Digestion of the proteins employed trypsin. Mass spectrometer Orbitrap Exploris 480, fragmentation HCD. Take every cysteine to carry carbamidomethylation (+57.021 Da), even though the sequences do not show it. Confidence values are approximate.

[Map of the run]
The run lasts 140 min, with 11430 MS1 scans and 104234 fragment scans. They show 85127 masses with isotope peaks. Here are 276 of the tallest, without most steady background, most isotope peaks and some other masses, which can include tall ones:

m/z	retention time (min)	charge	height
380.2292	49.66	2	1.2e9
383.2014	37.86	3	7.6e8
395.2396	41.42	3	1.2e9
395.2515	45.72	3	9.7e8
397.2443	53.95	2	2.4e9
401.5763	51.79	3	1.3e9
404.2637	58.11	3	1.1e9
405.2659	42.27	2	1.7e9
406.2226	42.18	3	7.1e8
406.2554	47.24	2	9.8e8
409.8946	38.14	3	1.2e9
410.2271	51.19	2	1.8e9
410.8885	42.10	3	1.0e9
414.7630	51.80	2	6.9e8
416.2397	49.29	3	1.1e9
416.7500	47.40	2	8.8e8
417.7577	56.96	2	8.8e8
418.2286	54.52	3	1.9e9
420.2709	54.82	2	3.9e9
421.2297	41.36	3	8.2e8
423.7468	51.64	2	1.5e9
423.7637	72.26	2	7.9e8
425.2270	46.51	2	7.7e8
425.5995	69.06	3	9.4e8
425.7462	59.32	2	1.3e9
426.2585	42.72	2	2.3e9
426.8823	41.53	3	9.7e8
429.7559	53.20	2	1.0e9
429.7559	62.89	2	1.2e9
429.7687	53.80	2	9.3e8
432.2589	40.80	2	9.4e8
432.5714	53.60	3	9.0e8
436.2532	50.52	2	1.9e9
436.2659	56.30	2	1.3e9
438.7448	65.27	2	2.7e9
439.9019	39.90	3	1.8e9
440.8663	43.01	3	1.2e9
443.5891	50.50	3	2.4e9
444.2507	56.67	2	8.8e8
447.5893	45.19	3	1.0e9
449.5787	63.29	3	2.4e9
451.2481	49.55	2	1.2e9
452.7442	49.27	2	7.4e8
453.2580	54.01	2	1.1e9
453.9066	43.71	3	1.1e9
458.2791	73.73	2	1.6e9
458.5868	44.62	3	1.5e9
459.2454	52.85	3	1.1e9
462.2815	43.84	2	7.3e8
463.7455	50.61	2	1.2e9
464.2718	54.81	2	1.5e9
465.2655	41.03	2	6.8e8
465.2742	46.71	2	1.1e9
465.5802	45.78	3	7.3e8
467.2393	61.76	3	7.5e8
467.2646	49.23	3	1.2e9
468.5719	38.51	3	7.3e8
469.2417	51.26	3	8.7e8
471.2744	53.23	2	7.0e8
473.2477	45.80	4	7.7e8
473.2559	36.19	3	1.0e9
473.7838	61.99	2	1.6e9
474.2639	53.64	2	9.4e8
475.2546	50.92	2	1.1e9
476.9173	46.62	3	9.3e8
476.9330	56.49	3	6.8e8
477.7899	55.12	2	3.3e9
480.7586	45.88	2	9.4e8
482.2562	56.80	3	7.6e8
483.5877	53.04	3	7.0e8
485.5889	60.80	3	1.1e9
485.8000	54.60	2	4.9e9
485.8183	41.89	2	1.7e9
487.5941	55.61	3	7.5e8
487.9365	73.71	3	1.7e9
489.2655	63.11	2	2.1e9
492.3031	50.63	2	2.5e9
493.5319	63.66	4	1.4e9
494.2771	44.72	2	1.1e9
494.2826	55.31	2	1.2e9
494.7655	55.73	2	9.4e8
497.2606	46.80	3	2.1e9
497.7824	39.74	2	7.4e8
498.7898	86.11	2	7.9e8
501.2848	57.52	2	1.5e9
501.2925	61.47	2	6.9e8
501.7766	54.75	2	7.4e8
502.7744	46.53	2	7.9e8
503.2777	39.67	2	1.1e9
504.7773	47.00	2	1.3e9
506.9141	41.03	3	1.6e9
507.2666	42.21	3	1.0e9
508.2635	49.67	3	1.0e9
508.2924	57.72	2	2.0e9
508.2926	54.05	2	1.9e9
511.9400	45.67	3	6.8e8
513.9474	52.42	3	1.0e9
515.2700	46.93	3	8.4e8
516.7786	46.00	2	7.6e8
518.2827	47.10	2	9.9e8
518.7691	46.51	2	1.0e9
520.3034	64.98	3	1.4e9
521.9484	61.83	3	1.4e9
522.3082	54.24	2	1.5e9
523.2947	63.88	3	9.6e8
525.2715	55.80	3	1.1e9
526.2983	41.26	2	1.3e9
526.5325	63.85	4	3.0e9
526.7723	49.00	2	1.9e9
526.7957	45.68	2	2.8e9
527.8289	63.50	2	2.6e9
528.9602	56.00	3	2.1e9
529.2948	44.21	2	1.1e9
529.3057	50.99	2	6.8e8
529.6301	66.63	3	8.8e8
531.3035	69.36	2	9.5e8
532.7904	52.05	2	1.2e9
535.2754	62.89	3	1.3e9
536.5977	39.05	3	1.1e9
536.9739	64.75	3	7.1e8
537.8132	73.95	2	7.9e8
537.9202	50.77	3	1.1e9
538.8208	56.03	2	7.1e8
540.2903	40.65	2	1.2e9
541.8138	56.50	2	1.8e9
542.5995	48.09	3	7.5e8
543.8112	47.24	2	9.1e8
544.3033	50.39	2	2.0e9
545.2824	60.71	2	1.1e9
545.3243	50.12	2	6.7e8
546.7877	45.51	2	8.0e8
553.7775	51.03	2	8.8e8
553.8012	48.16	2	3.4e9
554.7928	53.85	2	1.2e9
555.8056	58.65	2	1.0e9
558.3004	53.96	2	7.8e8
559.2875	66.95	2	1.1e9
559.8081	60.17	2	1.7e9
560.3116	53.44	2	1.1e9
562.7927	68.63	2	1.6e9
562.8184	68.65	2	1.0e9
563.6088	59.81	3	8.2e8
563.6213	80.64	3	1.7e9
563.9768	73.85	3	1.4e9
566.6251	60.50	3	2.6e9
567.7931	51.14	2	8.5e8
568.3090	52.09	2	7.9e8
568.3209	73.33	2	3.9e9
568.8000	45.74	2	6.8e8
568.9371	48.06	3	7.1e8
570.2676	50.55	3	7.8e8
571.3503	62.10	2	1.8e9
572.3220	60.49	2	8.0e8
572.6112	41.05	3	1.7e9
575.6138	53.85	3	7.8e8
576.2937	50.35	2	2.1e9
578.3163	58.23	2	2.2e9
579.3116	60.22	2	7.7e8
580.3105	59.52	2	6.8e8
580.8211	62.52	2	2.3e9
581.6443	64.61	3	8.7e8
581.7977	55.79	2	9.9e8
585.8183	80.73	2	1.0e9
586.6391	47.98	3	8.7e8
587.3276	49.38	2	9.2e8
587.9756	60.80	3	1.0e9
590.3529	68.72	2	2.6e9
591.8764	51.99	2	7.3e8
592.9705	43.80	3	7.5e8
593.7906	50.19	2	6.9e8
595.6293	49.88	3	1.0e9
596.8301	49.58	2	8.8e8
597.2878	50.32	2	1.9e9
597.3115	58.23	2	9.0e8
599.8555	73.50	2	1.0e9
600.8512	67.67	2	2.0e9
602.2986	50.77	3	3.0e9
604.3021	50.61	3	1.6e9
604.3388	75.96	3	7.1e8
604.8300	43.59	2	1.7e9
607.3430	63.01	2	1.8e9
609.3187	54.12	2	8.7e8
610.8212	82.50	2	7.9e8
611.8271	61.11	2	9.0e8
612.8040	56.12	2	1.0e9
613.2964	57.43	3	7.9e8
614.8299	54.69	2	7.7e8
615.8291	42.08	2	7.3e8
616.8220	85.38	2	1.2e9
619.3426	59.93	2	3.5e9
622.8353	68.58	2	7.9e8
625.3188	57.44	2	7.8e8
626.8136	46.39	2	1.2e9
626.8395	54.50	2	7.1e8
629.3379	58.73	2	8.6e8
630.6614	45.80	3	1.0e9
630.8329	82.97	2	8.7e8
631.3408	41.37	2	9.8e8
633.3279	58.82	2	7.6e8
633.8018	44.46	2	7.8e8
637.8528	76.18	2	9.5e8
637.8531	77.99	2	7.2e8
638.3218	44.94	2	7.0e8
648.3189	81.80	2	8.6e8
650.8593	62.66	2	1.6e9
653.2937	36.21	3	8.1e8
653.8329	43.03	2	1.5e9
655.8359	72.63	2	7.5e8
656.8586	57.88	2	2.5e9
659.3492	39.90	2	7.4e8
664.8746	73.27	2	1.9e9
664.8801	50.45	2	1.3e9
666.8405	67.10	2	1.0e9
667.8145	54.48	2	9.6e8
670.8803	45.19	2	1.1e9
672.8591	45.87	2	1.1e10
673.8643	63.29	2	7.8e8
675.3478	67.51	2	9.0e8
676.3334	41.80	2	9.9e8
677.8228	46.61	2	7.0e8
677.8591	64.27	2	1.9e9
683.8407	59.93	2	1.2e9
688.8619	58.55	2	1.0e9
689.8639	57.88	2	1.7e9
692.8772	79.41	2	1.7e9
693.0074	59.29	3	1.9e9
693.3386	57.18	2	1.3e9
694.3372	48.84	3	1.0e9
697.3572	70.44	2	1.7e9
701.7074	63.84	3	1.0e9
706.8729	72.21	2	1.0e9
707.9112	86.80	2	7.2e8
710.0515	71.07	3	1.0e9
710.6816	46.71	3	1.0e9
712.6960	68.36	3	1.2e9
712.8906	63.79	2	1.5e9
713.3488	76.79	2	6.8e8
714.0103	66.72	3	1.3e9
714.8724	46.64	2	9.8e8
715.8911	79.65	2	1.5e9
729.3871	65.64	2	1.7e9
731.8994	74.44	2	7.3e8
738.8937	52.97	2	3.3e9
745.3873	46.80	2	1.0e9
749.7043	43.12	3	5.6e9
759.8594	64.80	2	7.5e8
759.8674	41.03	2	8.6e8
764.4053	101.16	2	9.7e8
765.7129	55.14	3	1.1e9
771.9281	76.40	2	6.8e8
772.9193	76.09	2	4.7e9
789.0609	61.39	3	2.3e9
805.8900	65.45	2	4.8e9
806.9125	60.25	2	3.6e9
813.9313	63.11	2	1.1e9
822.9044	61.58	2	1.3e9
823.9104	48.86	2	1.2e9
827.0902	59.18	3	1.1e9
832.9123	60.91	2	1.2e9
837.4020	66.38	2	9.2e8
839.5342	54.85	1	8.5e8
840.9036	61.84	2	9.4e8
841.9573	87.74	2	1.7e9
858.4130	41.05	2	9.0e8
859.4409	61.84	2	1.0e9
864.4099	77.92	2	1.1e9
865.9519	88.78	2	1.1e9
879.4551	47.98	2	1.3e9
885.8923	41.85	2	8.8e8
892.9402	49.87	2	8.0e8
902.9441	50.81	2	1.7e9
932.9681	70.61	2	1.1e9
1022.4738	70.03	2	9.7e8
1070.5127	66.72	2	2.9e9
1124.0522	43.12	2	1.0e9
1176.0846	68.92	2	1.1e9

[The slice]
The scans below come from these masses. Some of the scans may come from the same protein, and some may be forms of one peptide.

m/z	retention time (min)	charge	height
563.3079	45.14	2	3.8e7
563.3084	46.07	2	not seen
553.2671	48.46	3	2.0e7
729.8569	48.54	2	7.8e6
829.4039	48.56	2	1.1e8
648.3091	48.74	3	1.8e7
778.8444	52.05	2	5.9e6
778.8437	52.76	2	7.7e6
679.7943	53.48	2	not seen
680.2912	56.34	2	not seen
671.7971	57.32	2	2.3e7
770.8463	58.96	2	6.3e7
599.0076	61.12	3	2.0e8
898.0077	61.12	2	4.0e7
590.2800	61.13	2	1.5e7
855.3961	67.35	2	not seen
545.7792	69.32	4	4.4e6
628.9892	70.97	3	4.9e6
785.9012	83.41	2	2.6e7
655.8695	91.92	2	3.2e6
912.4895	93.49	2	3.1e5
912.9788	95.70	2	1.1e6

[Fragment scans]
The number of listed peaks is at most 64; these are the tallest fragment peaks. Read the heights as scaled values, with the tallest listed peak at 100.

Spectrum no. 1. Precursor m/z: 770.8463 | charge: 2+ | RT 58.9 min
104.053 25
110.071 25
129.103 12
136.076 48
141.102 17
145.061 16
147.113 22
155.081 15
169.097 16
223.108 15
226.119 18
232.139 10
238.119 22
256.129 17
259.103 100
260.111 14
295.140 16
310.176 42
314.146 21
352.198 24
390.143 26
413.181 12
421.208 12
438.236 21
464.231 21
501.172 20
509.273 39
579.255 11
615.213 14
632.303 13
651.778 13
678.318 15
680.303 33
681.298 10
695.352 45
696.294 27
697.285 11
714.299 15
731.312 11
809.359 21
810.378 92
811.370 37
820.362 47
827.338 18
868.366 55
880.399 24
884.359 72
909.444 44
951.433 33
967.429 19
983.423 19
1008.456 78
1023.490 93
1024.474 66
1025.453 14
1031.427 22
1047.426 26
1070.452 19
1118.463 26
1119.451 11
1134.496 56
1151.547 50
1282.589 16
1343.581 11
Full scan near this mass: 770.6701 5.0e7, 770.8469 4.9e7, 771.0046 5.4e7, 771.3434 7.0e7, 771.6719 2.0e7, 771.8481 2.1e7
Labelled peaks: 104.05 (imm(M)); 129.10 (y1-H2O); 136.08 (imm(Y)); 145.06 (b2); 147.11 (y1); 259.10 (b3); 310.18 (y2); 390.14 (b4); 421.21 (y3-NH3); 438.24 (y3); 501.17 (b5-NH3); 509.27 (y4); 615.21 (b6-NH3); 695.35 (y5); 731.31 (b7); 810.38 (y6); 909.44 (y7); 1023.49 (y8); 1151.55 (y9); 1282.59 (y10)
Candidate sequences:
1. SGNMQNVDWAQYK, confident
Source protein: Acetyl-CoA hydrolase/transferase family protein (DWZ95_07395, A0A415AT99, Bacteroides intestinalis)
Probable co-eluting peptide: TLHPDNMAAGPASYGM[Oxidation]TDTMGR (3+), giving 232.14 (y2); 352.20 (b3); 464.23 (y4); 579.26 (y5); 678.32 (b6); 680.30 (y6); 809.36 (b7); 827.34 (y7); 880.40 (b8); 884.36 (y8); 951.43 (b9); 1008.46 (b10); 1047.43 (y9)

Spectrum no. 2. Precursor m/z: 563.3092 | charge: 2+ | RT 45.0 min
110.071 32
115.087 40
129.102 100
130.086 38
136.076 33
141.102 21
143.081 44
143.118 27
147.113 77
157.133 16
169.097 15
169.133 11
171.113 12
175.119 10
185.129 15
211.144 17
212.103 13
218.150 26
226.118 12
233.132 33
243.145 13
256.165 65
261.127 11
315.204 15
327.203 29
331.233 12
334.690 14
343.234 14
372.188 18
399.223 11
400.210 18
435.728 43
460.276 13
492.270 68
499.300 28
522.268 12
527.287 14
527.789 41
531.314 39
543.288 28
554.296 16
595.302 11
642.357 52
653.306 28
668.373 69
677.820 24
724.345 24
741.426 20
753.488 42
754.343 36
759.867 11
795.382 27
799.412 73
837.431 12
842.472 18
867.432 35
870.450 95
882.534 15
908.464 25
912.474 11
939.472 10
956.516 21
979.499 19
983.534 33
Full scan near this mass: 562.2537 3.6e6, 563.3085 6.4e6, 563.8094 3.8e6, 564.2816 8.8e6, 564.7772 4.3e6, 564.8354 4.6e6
Labelled peaks: 110.07 (imm(H)); 115.09 (a2); 129.10 (y1-H2O); 130.09 (y1-NH3); 143.08 (b2); 147.11 (y1); 157.13 (int(AL-CO)); 185.13 (int(AL)); 218.15 (y2); 256.17 (b3); 327.20 (b4); 331.23 (y3); 334.69 (y6 2+); 400.21 (y7 2+); 435.73 (y8 2+); 460.28 (y4); 492.27 (y9 2+); 527.79 (y10 2+); 531.31 (y5); 595.30 (b6); 668.37 (y6); 795.38 (b8); 799.41 (y7); 870.45 (y8); 908.46 (b9); 979.50 (b10); 983.53 (y9)
Candidate sequences:
1. AALAMHAELAK, confident
Source protein: Acetyl-CoA hydrolase/transferase family protein (DWZ95_07395, A0A415AT99, Bacteroides intestinalis)

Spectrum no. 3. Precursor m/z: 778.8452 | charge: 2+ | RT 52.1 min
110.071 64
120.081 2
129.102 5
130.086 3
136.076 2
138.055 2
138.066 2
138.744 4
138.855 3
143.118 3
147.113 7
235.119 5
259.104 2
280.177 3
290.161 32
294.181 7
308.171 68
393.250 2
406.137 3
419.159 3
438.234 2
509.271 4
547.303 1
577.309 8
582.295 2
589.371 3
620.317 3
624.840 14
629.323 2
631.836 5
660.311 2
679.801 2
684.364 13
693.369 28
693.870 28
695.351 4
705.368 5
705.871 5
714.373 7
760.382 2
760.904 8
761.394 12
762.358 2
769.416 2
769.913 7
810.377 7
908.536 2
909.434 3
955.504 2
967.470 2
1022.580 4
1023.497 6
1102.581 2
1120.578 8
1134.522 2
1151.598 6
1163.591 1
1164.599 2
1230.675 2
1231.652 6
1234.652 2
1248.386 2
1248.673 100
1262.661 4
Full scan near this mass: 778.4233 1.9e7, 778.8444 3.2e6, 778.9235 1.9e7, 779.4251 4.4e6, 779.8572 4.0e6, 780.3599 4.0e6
Against scan 1, the neutral mass is about 16.00 Da heavier. Recurring here: scan 1's b3, y1, y3, y4, y5, y6 and y8. Shifted by that mass: that scan's b4 to 406.14.
Labelled peaks: 129.10 (y1-H2O); 130.09 (y1-NH3); 136.08 (imm(Y)); 147.11 (y1); 259.10 (b3); 406.14 (b4); 438.23 (y3); 509.27 (y4); 695.35 (y5); 810.38 (y6); 1023.50 (y8); 1134.52 (y9-NH3)
Candidate sequences:
1. SGNM[Oxidation]QNVDWAQYK, probable
Source protein: Acetyl-CoA hydrolase/transferase family protein (DWZ95_07395, A0A415AT99, Bacteroides intestinalis)
Probable co-eluting peptide: GIHPENYRPVVFK (2+), giving 294.18 (y2); 308.17 (b3); 393.25 (y3); 589.37 (y5); 908.54 (y7); 967.47 (b8); 1022.58 (y8); 1163.59 (b10); 1248.67 (y10); 1262.66 (b11)

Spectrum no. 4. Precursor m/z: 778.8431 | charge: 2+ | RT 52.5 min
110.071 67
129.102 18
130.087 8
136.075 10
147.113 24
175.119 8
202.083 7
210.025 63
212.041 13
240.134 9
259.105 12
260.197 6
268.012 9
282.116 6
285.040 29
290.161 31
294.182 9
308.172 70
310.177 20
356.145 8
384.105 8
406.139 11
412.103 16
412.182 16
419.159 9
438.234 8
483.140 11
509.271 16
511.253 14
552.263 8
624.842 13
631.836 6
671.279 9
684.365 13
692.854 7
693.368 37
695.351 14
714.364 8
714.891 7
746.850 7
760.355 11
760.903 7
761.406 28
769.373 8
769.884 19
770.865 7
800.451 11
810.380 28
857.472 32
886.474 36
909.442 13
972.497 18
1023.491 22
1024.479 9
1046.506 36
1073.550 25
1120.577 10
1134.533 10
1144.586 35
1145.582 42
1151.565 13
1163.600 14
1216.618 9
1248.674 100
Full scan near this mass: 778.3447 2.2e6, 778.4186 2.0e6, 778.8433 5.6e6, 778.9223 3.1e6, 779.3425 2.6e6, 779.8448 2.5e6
Same precursor as scan 3 and at about the same time. Shared peaks include scan 3's b3, b4, y1, y3, y4, y5, y6 and y8.
Labelled peaks: 129.10 (y1-H2O); 130.09 (y1-NH3); 136.08 (imm(Y)); 147.11 (y1); 259.11 (b3); 310.18 (y2); 406.14 (b4); 438.23 (y3); 509.27 (y4); 695.35 (y5); 746.85 (parent-CH4SO 2+); 810.38 (y6); 909.44 (y7); 1023.49 (y8); 1134.53 (y9-NH3)
Candidate sequences:
1. SGNM[Oxidation]QNVDWAQYK, confident
Source protein: Acetyl-CoA hydrolase/transferase family protein (DWZ95_07395, A0A415AT99, Bacteroides intestinalis)

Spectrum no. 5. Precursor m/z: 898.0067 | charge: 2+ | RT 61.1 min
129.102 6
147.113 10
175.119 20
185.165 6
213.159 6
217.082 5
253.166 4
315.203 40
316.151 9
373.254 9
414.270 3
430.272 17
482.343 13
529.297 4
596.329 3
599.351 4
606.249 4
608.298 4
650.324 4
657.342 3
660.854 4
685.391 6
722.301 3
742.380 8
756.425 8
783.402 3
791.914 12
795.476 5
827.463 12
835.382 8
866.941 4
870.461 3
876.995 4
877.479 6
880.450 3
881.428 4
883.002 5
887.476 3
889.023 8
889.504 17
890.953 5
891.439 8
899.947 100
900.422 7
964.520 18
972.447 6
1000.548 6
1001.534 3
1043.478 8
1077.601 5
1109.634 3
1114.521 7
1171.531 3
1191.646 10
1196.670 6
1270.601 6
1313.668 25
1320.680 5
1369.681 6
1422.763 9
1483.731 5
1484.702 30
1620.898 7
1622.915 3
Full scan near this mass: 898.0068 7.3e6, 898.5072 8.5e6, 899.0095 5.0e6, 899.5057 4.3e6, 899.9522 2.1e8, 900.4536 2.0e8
Labelled peaks: 175.12 (y1); 185.17 (a2); 213.16 (b2); 373.25 (y3); 482.34 (b4); 599.35 (y5); 657.34 (y12 2+); 783.40 (y7-NH3); 795.48 (b7); 889.50 (parent-NH3 2+); 1000.55 (y9); 1109.63 (b10); 1196.67 (b11); 1313.67 (y12); 1422.76 (b13); 1620.90 (b15)
Candidate sequences:
1. LVLRPSEISNSPEVVR, probable
Source protein: Acetyl-CoA hydrolase/transferase family protein (DWZ95_07395, A0A415AT99, Bacteroides intestinalis)

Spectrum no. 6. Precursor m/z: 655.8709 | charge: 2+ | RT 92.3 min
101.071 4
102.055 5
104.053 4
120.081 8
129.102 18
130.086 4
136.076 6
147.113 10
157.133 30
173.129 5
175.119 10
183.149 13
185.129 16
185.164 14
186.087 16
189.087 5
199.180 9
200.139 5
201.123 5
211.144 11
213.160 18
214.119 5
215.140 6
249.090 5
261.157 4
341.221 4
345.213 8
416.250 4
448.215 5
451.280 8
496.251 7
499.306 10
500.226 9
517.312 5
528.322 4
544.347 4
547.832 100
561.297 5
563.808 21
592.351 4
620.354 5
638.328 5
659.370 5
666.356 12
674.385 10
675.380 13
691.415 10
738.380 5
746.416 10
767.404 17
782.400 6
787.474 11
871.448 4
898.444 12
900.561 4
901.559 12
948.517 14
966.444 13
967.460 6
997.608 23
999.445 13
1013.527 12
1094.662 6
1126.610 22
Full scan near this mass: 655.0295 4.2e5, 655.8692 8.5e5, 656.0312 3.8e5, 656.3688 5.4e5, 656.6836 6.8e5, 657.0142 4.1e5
Labelled peaks: 175.12 (y1); 189.09 (a2); 448.22 (y4); 499.31 (y9 2+); 547.83 (y10 2+); 561.30 (y5); 674.39 (y6); 787.47 (y7); 900.56 (y8); 997.61 (y9); 1094.66 (y10)
Candidate sequences:
1. DTPPIILITGDR, confident
Source protein: Carboxylesterase NlhH (nlhH, A0A6N2X1K3, Bacteroides intestinalis)
Probable co-eluting peptide: GQVTELGAVNVMTGIYTGR (3+), giving 186.09 (b2); 496.25 (y4); 666.36 (y6); 767.40 (y7); 898.44 (y8)

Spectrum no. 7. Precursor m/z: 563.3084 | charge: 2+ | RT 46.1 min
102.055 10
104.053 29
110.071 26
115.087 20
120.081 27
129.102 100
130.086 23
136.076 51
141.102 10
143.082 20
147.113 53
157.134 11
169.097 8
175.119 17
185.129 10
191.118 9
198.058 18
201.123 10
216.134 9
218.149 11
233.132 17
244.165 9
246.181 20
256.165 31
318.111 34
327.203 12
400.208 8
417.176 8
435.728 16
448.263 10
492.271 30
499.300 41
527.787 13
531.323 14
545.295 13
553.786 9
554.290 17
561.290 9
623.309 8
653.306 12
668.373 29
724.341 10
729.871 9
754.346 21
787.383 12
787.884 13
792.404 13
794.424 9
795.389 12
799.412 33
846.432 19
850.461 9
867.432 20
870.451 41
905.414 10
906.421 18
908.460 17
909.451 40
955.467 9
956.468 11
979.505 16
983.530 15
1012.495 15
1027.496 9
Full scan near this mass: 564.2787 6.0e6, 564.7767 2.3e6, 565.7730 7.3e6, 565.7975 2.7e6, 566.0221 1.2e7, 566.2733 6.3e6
Same precursor as scan 2. The peaks in common include scan 2's y6, y7, y7 2+, y8, y8 2+, y9, y9 2+ and y10 2+.
Labelled peaks: 102.06 (imm(E)); 104.05 (imm(M)); 110.07 (imm(H)); 115.09 (a2); 129.10 (y1-H2O); 130.09 (y1-NH3); 143.08 (b2); 147.11 (y1); 201.12 (y2-NH3); 218.15 (y2); 256.17 (b3); 327.20 (b4); 400.21 (y7 2+); 435.73 (y8 2+); 492.27 (y9 2+); 527.79 (y10 2+); 668.37 (y6); 795.39 (b8); 799.41 (y7); 870.45 (y8); 908.46 (b9); 979.51 (b10); 983.53 (y9)
Candidate sequences:
1. AALAMHAELAK, confident
Source protein: Acetyl-CoA hydrolase/transferase family protein (DWZ95_07395, A0A415AT99, Bacteroides intestinalis)

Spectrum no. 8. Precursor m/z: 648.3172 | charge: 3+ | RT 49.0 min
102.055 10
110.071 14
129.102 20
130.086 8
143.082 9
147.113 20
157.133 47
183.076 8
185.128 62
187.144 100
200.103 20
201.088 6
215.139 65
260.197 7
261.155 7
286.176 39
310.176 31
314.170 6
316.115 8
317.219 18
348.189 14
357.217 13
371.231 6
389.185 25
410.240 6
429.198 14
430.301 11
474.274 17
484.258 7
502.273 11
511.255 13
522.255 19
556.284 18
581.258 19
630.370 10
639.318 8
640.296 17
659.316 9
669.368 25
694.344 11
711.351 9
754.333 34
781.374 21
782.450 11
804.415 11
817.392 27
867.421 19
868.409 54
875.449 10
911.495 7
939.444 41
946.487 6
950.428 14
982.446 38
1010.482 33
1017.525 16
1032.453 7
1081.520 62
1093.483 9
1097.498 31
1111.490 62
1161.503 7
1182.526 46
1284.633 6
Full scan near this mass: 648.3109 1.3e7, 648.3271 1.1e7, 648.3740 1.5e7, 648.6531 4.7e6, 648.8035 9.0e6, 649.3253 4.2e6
Labelled peaks: 102.06 (a1); 110.07 (imm(H)); 129.10 (y1-H2O); 130.09 (y1-NH3); 147.11 (y1); 310.18 (y2); 522.26 (y4); 556.28 (b5); 581.26 (y9 2+); 659.32 (y5); 669.37 (b6); 694.34 (y11 2+); 711.35 (b12 2+); 782.45 (b7); 817.39 (b14 2+); 911.50 (b8); 1032.45 (y8); 1161.50 (y9); 1284.63 (b11)
Candidate sequences:
1. ERAQAIIENCVHPDYK, confident
Source protein: Acetyl-CoA hydrolase/transferase family protein (DWZ95_07395, A0A415AT99, Bacteroides intestinalis)
Probable co-eluting peptide: IAEDLNEYSGGK (2+), giving 185.13 (b2); 261.16 (y3); 314.17 (b3); 348.19 (y4); 429.20 (b4); 640.30 (y6); 754.33 (y7); 867.42 (y8); 982.45 (y9); 1111.49 (y10); 1182.53 (y11)

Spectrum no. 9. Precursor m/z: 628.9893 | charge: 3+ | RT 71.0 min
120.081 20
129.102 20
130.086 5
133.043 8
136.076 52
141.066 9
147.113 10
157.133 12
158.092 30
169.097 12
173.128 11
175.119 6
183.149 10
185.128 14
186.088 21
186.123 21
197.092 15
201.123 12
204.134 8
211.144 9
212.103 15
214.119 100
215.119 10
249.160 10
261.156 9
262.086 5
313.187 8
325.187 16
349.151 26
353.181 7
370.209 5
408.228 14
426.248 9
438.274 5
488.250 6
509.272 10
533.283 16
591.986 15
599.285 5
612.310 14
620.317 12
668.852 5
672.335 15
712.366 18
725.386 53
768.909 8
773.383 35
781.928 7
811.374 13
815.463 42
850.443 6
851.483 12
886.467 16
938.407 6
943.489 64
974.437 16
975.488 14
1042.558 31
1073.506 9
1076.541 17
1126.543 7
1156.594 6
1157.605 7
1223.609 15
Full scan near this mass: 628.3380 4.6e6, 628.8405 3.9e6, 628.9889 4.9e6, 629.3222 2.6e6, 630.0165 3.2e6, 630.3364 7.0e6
Labelled peaks: 120.08 (imm(F)); 129.10 (y1-H2O); 130.09 (y1-NH3); 133.04 (imm(C(cam))); 136.08 (imm(Y)); 147.11 (y1); 158.09 (a2); 186.09 (b2); 186.12 (y2-H2O); 204.13 (y2); 349.15 (b3); 488.25 (y9 2+); 612.31 (y11 2+); 668.85 (y12 2+); 712.37 (y13 2+); 768.91 (y14 2+); 815.46 (y8); 850.44 (y15 2+); 975.49 (y9); 1076.54 (y10); 1223.61 (y11)
Candidate sequences:
1. NAYISIFTCPSVAKEGK, confident
Source protein: Acetyl-CoA hydrolase/transferase family protein (DWZ95_07395, A0A415AT99, Bacteroides intestinalis)
Probable co-eluting peptide: VNVGLTYTFGGK (2+), giving 214.12 (b2); 261.16 (y3); 313.19 (b3); 370.21 (b4); 509.27 (y5); 672.34 (y6); 773.38 (y7); 886.47 (y8); 943.49 (y9); 1042.56 (y10); 1156.59 (y11)

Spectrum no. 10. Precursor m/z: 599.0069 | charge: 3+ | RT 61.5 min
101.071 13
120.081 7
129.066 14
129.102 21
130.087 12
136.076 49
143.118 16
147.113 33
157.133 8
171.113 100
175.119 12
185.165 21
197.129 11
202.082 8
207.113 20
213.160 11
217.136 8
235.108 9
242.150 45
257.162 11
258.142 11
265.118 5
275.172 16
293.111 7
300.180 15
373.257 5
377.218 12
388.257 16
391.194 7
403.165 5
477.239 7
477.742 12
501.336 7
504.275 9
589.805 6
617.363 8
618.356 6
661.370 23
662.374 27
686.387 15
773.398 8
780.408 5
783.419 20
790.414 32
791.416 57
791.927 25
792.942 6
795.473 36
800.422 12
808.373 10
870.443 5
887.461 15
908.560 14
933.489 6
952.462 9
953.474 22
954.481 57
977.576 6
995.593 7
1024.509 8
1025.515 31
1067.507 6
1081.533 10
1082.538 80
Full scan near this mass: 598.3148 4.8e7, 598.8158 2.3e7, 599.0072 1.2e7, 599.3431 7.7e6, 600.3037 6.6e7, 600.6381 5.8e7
Same neutral mass as scan 5, in a different charge state and at about the same time. Shared peaks include scan 5's b2, b7, y1 and y3.
Labelled peaks: 175.12 (y1); 185.17 (a2); 213.16 (b2); 257.16 (y2-NH3); 300.18 (y5 2+); 373.26 (y3); 686.39 (y6); 783.42 (y14-NH3 2+); 791.93 (y14 2+); 795.47 (b7); 800.42 (y7); 870.44 (y8-NH3); 887.46 (y8); 908.56 (b8); 977.58 (b9-H2O); 995.59 (b9)
Candidate sequences:
1. LVLRPSEISNSPEVVR, confident
Source protein: Acetyl-CoA hydrolase/transferase family protein (DWZ95_07395, A0A415AT99, Bacteroides intestinalis)
Probable co-eluting peptide: LGAYECILQK (2+), giving 147.11 (y1); 171.11 (b2); 242.15 (b3); 275.17 (y2); 388.26 (y3); 661.37 (y5); 790.41 (y6); 953.47 (y7); 1024.51 (y8); 1081.53 (y9)

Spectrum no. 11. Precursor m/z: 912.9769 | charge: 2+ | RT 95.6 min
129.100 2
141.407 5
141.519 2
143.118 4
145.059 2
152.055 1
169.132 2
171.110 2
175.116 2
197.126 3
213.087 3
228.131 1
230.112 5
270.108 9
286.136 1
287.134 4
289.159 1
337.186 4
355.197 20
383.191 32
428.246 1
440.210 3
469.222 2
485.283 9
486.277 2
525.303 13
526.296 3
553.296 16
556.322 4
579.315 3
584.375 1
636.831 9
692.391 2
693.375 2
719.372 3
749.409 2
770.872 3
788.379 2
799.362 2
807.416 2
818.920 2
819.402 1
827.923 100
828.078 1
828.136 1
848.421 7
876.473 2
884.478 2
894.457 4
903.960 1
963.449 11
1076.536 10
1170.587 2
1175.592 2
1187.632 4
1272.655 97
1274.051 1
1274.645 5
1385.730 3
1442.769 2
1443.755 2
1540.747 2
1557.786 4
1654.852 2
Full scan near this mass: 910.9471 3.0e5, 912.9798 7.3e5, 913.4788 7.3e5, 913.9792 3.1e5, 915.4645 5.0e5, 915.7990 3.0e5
Labelled peaks: 143.12 (a2); 171.11 (b2); 175.12 (y1); 213.09 (int(PN[Deamidated])); 270.11 (int(PN[Deamidated]G)); 286.14 (int(N[Deamidated]GI)); 289.16 (y2); 355.20 (a4); 383.19 (b4); 440.21 (b5); 485.28 (y4); 525.30 (a6); 553.30 (b6); 556.32 (y5); 579.32 (int(PN[Deamidated]GIPV)); 636.83 (y11 2+); 693.38 (y12 2+); 719.37 (y6); 749.41 (b8); 770.87 (y14-NH3 2+); 818.92 (y15-H2O 2+); 819.40 (y15-NH3 2+); 827.92 (y15 2+); 848.42 (y7); 884.48 (y16 2+); 903.96 (parent-H2O 2+); 963.45 (y8); 1076.54 (y9); 1175.59 (y10); 1272.66 (y11); 1385.73 (y12); 1442.77 (y13); 1540.75 (y14-NH3); 1557.79 (y14); 1654.85 (y15)
Candidate sequences:
1. GLPN[Deamidated]GIPVIDEYAPVNR, confident
Source protein: Carboxylesterase NlhH (nlhH, A0A6N2X1K3, Bacteroides intestinalis)

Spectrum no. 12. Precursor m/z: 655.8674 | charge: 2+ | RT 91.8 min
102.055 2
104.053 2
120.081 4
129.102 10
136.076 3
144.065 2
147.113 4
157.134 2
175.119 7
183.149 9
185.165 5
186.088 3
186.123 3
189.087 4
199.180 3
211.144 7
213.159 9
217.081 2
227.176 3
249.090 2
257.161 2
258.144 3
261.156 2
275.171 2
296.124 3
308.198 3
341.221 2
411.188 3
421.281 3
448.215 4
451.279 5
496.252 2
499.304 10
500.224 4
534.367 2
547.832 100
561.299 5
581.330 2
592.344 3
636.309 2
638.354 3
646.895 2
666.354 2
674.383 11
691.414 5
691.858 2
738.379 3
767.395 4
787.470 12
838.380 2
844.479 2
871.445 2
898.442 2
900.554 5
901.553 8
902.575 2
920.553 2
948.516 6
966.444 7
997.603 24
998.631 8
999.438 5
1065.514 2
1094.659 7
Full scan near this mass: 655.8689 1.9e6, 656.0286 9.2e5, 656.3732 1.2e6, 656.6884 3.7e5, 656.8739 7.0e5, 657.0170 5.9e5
Same precursor as scan 6 and at about the same time. Shared peaks include that scan's y5, y6, y7, y8, y9, y9 2+, y10 and y10 2+.
Labelled peaks: 175.12 (y1); 183.15 (int(PI-CO)); 189.09 (a2); 199.18 (int(II-CO)); 211.14 (int(PI)); 217.08 (b2); 227.18 (int(II)); 296.12 (b3-H2O); 308.20 (int(PPI)); 411.19 (b4); 421.28 (int(PPII)); 448.22 (y4); 499.30 (y9 2+); 534.37 (int(PPIIL)); 547.83 (y10 2+); 561.30 (y5); 674.38 (y6); 787.47 (y7); 900.55 (y8); 997.60 (y9); 1094.66 (y10)
Candidate sequences:
1. DTPPIILITGDR, confident
Source protein: Carboxylesterase NlhH (nlhH, A0A6N2X1K3, Bacteroides intestinalis)
Probable co-eluting peptide: EAINHAMAAGVPIVFAINK (3+), giving 147.11 (y1); 261.16 (y2); 592.34 (y5); 636.31 (b6); 691.41 (y6); 901.55 (y8); 966.44 (b10); 1065.51 (b11)

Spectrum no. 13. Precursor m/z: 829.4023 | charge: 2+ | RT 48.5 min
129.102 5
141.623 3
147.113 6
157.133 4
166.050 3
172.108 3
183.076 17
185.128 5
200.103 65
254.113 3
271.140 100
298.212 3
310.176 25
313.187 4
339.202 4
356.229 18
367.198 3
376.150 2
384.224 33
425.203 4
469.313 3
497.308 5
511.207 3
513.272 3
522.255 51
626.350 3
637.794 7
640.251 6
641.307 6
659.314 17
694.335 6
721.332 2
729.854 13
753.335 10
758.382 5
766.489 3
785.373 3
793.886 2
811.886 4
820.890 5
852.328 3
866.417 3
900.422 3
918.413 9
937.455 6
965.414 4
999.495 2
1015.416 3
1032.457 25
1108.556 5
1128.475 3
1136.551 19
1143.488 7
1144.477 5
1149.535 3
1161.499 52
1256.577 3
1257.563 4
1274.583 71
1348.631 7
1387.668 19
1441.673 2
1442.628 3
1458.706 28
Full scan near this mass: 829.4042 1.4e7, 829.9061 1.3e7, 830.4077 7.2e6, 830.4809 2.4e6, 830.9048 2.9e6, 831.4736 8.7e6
Against scan 8, this peptide measures about 285.14 Da lighter. The peaks in common include scan 8's y1, y2, y4, y5, y8, y9 and y11 2+. Moved by the same mass: that scan's b5 to 271.14 (b3 here), b6 to 384.22 (b4 here), b7 to 497.31 (b5 here), b8 to 626.35 (b6 here), b11 to 999.50 (b9 here).
Labelled peaks: 129.10 (y1-H2O); 147.11 (y1); 157.13 (int(AI-CO)); 172.11 (a2); 183.08 (b2-NH3); 185.13 (int(AI)); 200.10 (b2); 254.11 (b3-NH3); 271.14 (b3); 298.21 (int(AII)); 310.18 (y2); 313.19 (int(QAI)); 356.23 (a4); 367.20 (b4-NH3); 376.15 (int(PDY)); 384.22 (b4); 425.20 (y3); 469.31 (a5); 497.31 (b5); 511.21 (int(NCVH)); 522.26 (y4); 626.35 (b6); 637.79 (y10 2+); 641.31 (y5-H2O); 659.31 (y5); 694.34 (y11 2+); 729.85 (y12 2+); 758.38 (y6); 785.37 (y13-NH3 2+); 793.89 (y13 2+); 820.89 (parent-NH3 2+); 900.42 (b8); 918.41 (y7); 999.50 (b9); 1032.46 (y8); 1108.56 (a10); 1136.55 (b10); 1143.49 (y9-H2O); 1144.48 (y9-NH3); 1161.50 (y9); 1256.58 (y10-H2O); 1257.56 (y10-NH3); 1274.58 (y10); 1348.63 (b12); 1387.67 (y11); 1441.67 (y12-NH3); 1458.71 (y12)
Candidate sequences:
1. AQAIIENCVHPDYK, confident
Source protein: Acetyl-CoA hydrolase/transferase family protein (DWZ95_07395, A0A415AT99, Bacteroides intestinalis)

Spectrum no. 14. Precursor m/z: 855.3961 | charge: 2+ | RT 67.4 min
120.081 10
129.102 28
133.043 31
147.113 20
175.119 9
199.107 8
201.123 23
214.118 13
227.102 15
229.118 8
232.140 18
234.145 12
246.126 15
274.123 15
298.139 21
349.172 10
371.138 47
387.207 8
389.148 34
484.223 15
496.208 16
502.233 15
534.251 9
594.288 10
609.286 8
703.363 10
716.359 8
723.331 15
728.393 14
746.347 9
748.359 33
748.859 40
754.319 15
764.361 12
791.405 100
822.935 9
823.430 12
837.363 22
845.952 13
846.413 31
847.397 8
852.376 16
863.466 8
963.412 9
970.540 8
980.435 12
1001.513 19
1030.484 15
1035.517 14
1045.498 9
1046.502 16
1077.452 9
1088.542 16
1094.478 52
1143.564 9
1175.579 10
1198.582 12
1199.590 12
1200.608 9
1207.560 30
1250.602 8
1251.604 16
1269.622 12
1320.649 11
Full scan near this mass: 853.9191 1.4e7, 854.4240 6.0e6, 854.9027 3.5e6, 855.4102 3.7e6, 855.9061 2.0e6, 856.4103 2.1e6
Labelled peaks: none
Candidate sequences: no reliable match
Several fragments fit a peptide of similar m/z: EVCLLNQENIM[Oxidation]DSK (2+), giving 147.11 (y1); 229.12 (b2); 234.15 (y2); 349.17 (y3); 389.15 (b3); 496.21 (y4); 502.23 (b4); 723.33 (y6); 852.38 (y7); 980.44 (y8); 1094.48 (y9); 1207.56 (y10); 1320.65 (y11)

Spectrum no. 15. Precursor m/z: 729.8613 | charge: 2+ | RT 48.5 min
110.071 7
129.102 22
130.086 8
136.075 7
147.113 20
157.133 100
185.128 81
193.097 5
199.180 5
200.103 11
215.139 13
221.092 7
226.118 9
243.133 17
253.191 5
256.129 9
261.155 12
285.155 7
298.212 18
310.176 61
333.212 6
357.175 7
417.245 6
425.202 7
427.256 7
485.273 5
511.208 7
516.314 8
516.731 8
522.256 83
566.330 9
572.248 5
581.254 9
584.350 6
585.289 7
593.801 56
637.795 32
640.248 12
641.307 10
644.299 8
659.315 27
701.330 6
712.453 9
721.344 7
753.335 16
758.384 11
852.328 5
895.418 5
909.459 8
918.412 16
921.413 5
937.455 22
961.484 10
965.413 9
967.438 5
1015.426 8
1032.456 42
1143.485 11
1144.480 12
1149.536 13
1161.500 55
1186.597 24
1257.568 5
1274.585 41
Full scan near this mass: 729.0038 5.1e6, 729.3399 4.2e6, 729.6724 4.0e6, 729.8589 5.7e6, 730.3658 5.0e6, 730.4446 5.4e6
Against scan 13, the neutral mass is about 199.08 Da lighter. The two peak together, so the shorter may have broken off the longer in the ion source. Shared peaks include that scan's y4, y5, y6, y7, y8, y9, y10 and y10 2+. Moved by the same mass: that scan's b8 to 701.33 (b6 here), b10 to 937.46 (b8 here), b12 to 1149.54 (b10 here).
Labelled peaks: 110.07 (imm(H)); 129.10 (y1-H2O); 130.09 (y1-NH3); 136.08 (imm(Y)); 147.11 (y1); 157.13 (a2); 185.13 (b2); 215.14 (int(IE-CO)); 243.13 (int(IE)); 298.21 (b3); 310.18 (y2); 357.18 (int(IEN)); 425.20 (y3); 427.26 (b4); 511.21 (int(NCVH)); 516.73 (y8 2+); 522.26 (y4); 572.25 (y9-H2O 2+); 581.25 (y9 2+); 637.80 (y10 2+); 641.31 (y5-H2O); 659.32 (y5); 701.33 (b6); 721.34 (parent-NH3 2+); 758.38 (y6); 909.46 (a8); 918.41 (y7); 937.46 (b8); 1015.43 (y8-NH3); 1032.46 (y8); 1143.49 (y9-H2O); 1144.48 (y9-NH3); 1149.54 (b10); 1161.50 (y9); 1274.59 (y10)
Candidate sequences:
1. AIIENCVHPDYK, probable
Source protein: Acetyl-CoA hydrolase/transferase family protein (DWZ95_07395, A0A415AT99, Bacteroides intestinalis)

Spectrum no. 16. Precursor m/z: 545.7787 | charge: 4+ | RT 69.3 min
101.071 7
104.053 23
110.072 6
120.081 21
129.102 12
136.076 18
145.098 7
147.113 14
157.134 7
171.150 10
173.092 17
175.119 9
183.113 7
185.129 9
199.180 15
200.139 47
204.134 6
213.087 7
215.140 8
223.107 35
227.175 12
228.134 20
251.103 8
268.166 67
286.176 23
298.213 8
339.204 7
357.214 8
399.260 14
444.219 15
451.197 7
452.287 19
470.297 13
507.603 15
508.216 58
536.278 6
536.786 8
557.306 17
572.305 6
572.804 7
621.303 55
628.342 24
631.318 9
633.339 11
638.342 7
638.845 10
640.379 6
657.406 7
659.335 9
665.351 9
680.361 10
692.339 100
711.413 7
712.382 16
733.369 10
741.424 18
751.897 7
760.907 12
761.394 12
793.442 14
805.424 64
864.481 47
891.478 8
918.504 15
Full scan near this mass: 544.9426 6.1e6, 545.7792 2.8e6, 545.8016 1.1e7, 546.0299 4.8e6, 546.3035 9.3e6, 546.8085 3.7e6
Labelled peaks: none
Candidate sequences: no confident match
Several fragments fit a peptide of similar m/z: ATILALGEM[Oxidation]R (2+), giving 173.09 (b2); 175.12 (y1); 286.18 (b3); 399.26 (b4); 451.20 (y3); 470.30 (b5); 508.22 (y4); 621.30 (y5); 692.34 (y6); 805.42 (y7); 918.50 (y8)

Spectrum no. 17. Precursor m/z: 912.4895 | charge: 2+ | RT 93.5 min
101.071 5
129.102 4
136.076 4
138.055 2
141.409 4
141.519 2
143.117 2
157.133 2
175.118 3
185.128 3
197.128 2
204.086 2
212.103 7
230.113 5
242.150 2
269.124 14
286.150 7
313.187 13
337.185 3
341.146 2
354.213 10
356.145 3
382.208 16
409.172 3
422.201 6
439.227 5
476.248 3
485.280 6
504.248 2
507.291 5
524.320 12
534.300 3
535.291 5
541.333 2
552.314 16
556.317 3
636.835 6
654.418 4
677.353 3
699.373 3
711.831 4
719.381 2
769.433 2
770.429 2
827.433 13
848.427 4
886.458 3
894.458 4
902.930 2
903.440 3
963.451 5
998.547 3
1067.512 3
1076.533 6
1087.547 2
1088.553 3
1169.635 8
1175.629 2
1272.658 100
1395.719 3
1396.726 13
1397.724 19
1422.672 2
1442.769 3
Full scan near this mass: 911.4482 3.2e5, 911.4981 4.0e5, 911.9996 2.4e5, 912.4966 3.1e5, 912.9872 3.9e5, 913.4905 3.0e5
Relative to scan 11, this peptide measures about 0.97 Da lighter. Recurring here: scan 11's y5, y6, y7, y8, y9, y11, y11 2+ and y13. Moved by the same mass, divided by the ion's charge: scan 11's b4 to 382.21, b5 to 439.23, b6 to 552.31, y15 2+ to 827.43.
Labelled peaks: 136.08 (imm(Y)); 143.12 (a2); 175.12 (y1); 197.13 (int(PV)); 212.10 (int(PN)); 269.12 (int(PNG)); 354.21 (a4); 382.21 (b4); 422.20 (b5-NH3); 439.23 (b5); 485.28 (y4); 524.32 (a6); 534.30 (b6-H2O); 535.29 (b6-NH3); 552.31 (b6); 556.32 (y5); 636.84 (y11 2+); 719.38 (y6); 827.43 (y15 2+); 848.43 (y7); 963.45 (y8); 1076.53 (y9); 1088.55 (b11-NH3); 1272.66 (y11); 1442.77 (y13)
Candidate sequences:
1. GLPNGIPVIDEYAPVNR, confident
Source protein: Carboxylesterase NlhH (nlhH, A0A6N2X1K3, Bacteroides intestinalis)

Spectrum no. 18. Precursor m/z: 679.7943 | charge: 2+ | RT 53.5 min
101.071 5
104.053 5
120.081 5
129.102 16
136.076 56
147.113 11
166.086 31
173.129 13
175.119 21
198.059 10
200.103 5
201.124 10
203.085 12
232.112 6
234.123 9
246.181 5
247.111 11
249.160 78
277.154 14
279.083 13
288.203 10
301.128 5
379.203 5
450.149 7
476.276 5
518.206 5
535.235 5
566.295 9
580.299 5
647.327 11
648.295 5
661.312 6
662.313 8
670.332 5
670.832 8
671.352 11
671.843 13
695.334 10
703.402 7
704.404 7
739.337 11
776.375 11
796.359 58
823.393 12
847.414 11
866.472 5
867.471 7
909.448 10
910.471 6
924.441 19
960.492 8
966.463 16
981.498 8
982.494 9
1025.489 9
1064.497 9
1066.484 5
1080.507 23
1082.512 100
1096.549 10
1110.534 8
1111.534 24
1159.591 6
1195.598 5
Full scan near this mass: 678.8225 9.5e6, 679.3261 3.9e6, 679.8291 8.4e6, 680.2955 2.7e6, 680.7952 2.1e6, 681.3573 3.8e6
Labelled peaks: 104.05 (imm(M)); 120.08 (imm(F)); 175.12 (y1); 279.08 (b2); 450.15 (b4); 739.34 (y7); 796.36 (y8); 909.45 (y9); 966.46 (y10); 1080.51 (y11)
Candidate sequences:
1. MM[Oxidation]NGIGGSGDFTR, possible
2. M[Oxidation]MNGIGGSGDFTR, possible
Source protein: Acetyl-CoA hydrolase/transferase family protein (DWZ95_07395, A0A415AT99, Bacteroides intestinalis)
Probable co-eluting peptide: YIGTTQEYIDR (2+), giving 277.15 (b2); 566.30 (y4); 695.33 (y5); 823.39 (y6); 924.44 (y7); 1025.49 (y8); 1082.51 (y9); 1195.60 (y10)

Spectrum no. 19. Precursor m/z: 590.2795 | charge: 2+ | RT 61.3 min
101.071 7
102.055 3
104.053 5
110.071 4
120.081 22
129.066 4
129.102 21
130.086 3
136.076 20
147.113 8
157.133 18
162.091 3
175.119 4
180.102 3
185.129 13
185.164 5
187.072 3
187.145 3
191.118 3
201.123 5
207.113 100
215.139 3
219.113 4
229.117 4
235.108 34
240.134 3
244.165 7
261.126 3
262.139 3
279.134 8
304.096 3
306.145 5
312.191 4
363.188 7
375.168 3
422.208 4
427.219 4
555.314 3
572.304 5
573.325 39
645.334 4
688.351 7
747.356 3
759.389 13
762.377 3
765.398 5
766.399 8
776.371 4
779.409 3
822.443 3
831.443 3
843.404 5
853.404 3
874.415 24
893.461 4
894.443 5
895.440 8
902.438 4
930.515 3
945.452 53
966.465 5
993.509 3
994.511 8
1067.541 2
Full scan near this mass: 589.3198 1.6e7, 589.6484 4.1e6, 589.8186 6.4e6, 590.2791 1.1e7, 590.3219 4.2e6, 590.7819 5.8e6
Labelled peaks: 120.08 (imm(F)); 129.10 (y1-H2O); 130.09 (y1-NH3); 147.11 (y1); 187.07 (int(AD)); 187.15 (int(LT-CO)); 191.12 (int(FA-CO)); 207.11 (a2); 215.14 (int(LT)); 219.11 (int(FA)); 235.11 (b2); 262.14 (y2); 306.15 (b3); 312.19 (int(PLT)); 363.19 (y3); 427.22 (int(DPLT)); 555.31 (y5-H2O); 573.33 (y5); 688.35 (y6); 759.39 (y7); 874.42 (y8); 945.45 (y9)
Candidate sequences:
1. SFADADPLTDK, confident
Source protein: Acetyl-CoA hydrolase/transferase family protein (DWZ95_07395, A0A415AT99, Bacteroides intestinalis)

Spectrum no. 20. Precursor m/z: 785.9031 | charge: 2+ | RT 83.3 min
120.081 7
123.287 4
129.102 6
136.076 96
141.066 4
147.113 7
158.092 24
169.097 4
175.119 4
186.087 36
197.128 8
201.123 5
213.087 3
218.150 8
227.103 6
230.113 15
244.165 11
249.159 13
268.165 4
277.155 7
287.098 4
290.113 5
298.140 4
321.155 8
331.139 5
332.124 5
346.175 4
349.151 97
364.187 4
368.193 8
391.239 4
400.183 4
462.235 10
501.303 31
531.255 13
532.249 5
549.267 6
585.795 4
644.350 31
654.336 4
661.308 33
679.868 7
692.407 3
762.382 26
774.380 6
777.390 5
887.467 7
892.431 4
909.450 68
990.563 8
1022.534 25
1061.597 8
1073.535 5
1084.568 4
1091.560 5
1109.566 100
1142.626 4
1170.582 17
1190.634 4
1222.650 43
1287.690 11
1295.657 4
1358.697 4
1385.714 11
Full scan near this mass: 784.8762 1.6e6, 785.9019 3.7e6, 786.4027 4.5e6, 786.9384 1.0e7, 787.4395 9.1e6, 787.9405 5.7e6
Relative to scan 9, this peptide measures about 314.15 Da lighter. Shared peaks include scan 9's b2, b3 and y1. Shifted by that mass: scan 9's y8 to 501.30 (y5 here), y10 to 762.38 (y7 here), y11 to 909.45 (y8 here).
Labelled peaks: 120.08 (imm(F)); 129.10 (y1-H2O); 136.08 (imm(Y)); 147.11 (y1); 158.09 (a2); 186.09 (b2); 201.12 (y2-NH3); 218.15 (y2); 249.16 (int(YI-CO)); 277.16 (int(YI)); 321.16 (a3); 331.14 (b3-H2O); 332.12 (b3-NH3); 346.18 (int(YIS-H2O)); 349.15 (b3); 364.19 (int(YIS)); 462.24 (b4); 501.30 (y5); 531.26 (b5-H2O); 549.27 (b5); 762.38 (y7); 777.39 (parent-NH3 2+); 892.43 (y8-NH3); 909.45 (y8); 1022.53 (y9); 1091.56 (y10-H2O); 1109.57 (y10); 1222.65 (y11); 1385.71 (y12)
Candidate sequences:
1. NAYISIFTCPSVAK, confident
Source protein: Acetyl-CoA hydrolase/transferase family protein (DWZ95_07395, A0A415AT99, Bacteroides intestinalis)

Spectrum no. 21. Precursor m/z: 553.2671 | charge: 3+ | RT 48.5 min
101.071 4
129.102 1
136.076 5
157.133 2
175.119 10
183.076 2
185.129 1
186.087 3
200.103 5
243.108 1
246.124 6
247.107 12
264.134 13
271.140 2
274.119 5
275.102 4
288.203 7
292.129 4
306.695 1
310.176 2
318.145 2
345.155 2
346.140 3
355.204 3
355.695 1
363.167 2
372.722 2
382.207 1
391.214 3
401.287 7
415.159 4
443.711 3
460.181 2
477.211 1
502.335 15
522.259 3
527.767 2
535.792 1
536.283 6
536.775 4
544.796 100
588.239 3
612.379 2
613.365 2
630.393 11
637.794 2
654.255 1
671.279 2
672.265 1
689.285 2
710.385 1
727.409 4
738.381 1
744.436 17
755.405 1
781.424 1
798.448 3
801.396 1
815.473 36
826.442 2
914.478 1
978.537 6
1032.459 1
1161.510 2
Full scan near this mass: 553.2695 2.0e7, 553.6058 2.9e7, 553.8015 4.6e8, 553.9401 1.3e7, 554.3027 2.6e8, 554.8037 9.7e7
The same neutral mass as scan 13, at another charge and at about the same time. Shared peaks include scan 13's b2, b3, y2, y4, y8, y9 and y10 2+.
Labelled peaks: 101.07 (imm(Q)); 129.10 (y1-H2O); 136.08 (imm(Y)); 183.08 (b2-NH3); 200.10 (b2); 271.14 (b3); 310.18 (y2); 522.26 (y4); 637.79 (y10 2+); 1032.46 (y8); 1161.51 (y9)
Candidate sequences:
1. AQAIIENCVHPDYK, probable
Source protein: Acetyl-CoA hydrolase/transferase family protein (DWZ95_07395, A0A415AT99, Bacteroides intestinalis)
Probable co-eluting peptide: QYANQTLLR (2+), giving 175.12 (y1); 288.20 (y2); 292.13 (b2); 363.17 (b3); 401.29 (y3); 477.21 (b4); 502.34 (y4); 630.39 (y5); 744.44 (y6); 815.47 (y7); 978.54 (y8)

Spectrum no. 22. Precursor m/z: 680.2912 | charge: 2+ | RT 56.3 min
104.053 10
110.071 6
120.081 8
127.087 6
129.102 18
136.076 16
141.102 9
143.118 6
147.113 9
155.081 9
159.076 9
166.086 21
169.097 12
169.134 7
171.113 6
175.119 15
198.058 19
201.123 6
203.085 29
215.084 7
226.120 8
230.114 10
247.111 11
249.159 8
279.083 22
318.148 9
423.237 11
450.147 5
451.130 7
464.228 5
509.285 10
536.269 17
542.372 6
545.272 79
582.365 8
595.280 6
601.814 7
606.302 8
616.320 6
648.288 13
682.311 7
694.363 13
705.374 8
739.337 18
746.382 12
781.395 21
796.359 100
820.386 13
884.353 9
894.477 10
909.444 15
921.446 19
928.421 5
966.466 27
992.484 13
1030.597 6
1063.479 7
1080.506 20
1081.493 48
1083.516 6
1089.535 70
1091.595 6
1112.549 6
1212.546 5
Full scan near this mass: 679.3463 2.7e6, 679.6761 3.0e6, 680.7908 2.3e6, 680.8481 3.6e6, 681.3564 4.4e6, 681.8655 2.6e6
Labelled peaks: 104.05 (imm(M)); 120.08 (imm(F)); 175.12 (y1); 215.08 (b2-CH4SO); 279.08 (b2); 423.24 (y3); 451.13 (b4); 595.28 (y5); 648.29 (parent-CH4SO 2+); 682.31 (y6); 739.34 (y7); 796.36 (y8); 909.44 (y9); 966.47 (y10); 1063.48 (y11-H2O); 1081.49 (y11)
Candidate sequences:
1. MM[Oxidation]N[Deamidated]GIGGSGDFTR, possible
2. M[Oxidation]MN[Deamidated]GIGGSGDFTR, possible
3. M[Oxidation]MNGIGGSGDFTR as its M+1 isotope, unlikely
Source protein: Acetyl-CoA hydrolase/transferase family protein (DWZ95_07395, A0A415AT99, Bacteroides intestinalis)

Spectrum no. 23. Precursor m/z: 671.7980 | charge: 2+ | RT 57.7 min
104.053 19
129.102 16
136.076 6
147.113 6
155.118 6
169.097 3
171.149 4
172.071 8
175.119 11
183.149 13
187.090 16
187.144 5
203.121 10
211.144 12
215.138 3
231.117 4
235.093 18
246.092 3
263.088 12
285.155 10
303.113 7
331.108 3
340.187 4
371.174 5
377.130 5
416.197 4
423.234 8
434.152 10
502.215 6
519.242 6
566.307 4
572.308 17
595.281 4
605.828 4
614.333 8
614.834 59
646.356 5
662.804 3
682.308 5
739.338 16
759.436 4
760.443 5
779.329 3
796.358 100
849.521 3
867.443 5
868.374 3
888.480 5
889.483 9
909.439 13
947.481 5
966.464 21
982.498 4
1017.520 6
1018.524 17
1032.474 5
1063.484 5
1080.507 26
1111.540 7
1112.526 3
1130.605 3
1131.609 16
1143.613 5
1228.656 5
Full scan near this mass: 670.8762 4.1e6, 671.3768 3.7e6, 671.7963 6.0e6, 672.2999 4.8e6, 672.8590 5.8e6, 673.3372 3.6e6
Labelled peaks: 104.05 (imm(M)); 172.07 (int(NG)); 175.12 (y1); 235.09 (a2); 246.09 (int(MN)); 263.09 (b2); 285.16 (int(NGI)); 303.11 (int(MNG)); 377.13 (b3); 416.20 (int(MNGI)); 423.23 (y3); 434.15 (b4); 595.28 (y5); 682.31 (y6); 739.34 (y7); 779.33 (y8-NH3); 796.36 (y8); 909.44 (y9); 966.46 (y10); 1063.48 (y11-NH3); 1080.51 (y11)
Candidate sequences:
1. MMNGIGGSGDFTR, confident
Source protein: Acetyl-CoA hydrolase/transferase family protein (DWZ95_07395, A0A415AT99, Bacteroides intestinalis)
Probable co-eluting peptide: IPLEEIEDVKR (2+), giving 211.14 (b2); 759.44 (y6); 888.48 (y7); 1017.52 (y8); 1130.61 (y9)

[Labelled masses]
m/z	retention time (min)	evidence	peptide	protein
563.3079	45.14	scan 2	AALAMHAELAK	Acetyl-CoA hydrolase/transferase family protein (A0A415AT99)
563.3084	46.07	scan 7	AALAMHAELAK	Acetyl-CoA hydrolase/transferase family protein (A0A415AT99)
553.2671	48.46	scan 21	AQAIIENCVHPDYK	Acetyl-CoA hydrolase/transferase family protein (A0A415AT99)
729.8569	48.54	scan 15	AIIENCVHPDYK	Acetyl-CoA hydrolase/transferase family protein (A0A415AT99)
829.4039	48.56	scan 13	AQAIIENCVHPDYK	Acetyl-CoA hydrolase/transferase family protein (A0A415AT99)
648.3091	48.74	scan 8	ERAQAIIENCVHPDYK	Acetyl-CoA hydrolase/transferase family protein (A0A415AT99)
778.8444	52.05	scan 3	SGNM[Oxidation]QNVDWAQYK	Acetyl-CoA hydrolase/transferase family protein (A0A415AT99)
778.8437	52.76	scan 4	SGNM[Oxidation]QNVDWAQYK	Acetyl-CoA hydrolase/transferase family protein (A0A415AT99)
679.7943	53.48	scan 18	MM[Oxidation]NGIGGSGDFTR (site uncertain)	Acetyl-CoA hydrolase/transferase family protein (A0A415AT99)
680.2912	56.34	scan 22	MM[Oxidation]N[Deamidated]GIGGSGDFTR (modification uncertain)	Acetyl-CoA hydrolase/transferase family protein (A0A415AT99)
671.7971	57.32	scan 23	MMNGIGGSGDFTR	Acetyl-CoA hydrolase/transferase family protein (A0A415AT99)
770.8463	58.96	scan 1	SGNMQNVDWAQYK	Acetyl-CoA hydrolase/transferase family protein (A0A415AT99)
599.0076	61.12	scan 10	LVLRPSEISNSPEVVR	Acetyl-CoA hydrolase/transferase family protein (A0A415AT99)
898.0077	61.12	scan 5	LVLRPSEISNSPEVVR	Acetyl-CoA hydrolase/transferase family protein (A0A415AT99)
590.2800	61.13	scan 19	SFADADPLTDK	Acetyl-CoA hydrolase/transferase family protein (A0A415AT99)
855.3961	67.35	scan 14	unknown	-
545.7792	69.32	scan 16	unknown	-
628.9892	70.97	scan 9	NAYISIFTCPSVAKEGK	Acetyl-CoA hydrolase/transferase family protein (A0A415AT99)
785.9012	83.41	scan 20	NAYISIFTCPSVAK	Acetyl-CoA hydrolase/transferase family protein (A0A415AT99)
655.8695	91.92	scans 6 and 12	DTPPIILITGDR	nlhH
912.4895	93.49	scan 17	GLPNGIPVIDEYAPVNR	nlhH
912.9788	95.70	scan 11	GLPN[Deamidated]GIPVIDEYAPVNR	nlhH

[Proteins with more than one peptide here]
- Scans 1, 2, 3, 4, 5, 7, 8, 9, 10, 13, 15, 18, 19, 20, 21, 22 and 23: 10 peptides of Acetyl-CoA hydrolase/transferase family protein (DWZ95_07395, A0A415AT99, Bacteroides intestinalis). These scans cover residues 220-230, 328-343, 372-401, 438-453 and 475-498 of its 498 residues.
- Scans 6, 11, 12 and 17: 2 peptides of Carboxylesterase NlhH (nlhH, A0A6N2X1K3, Bacteroides intestinalis). These scans cover residues 181-197 and 201-212 of its 274 residues.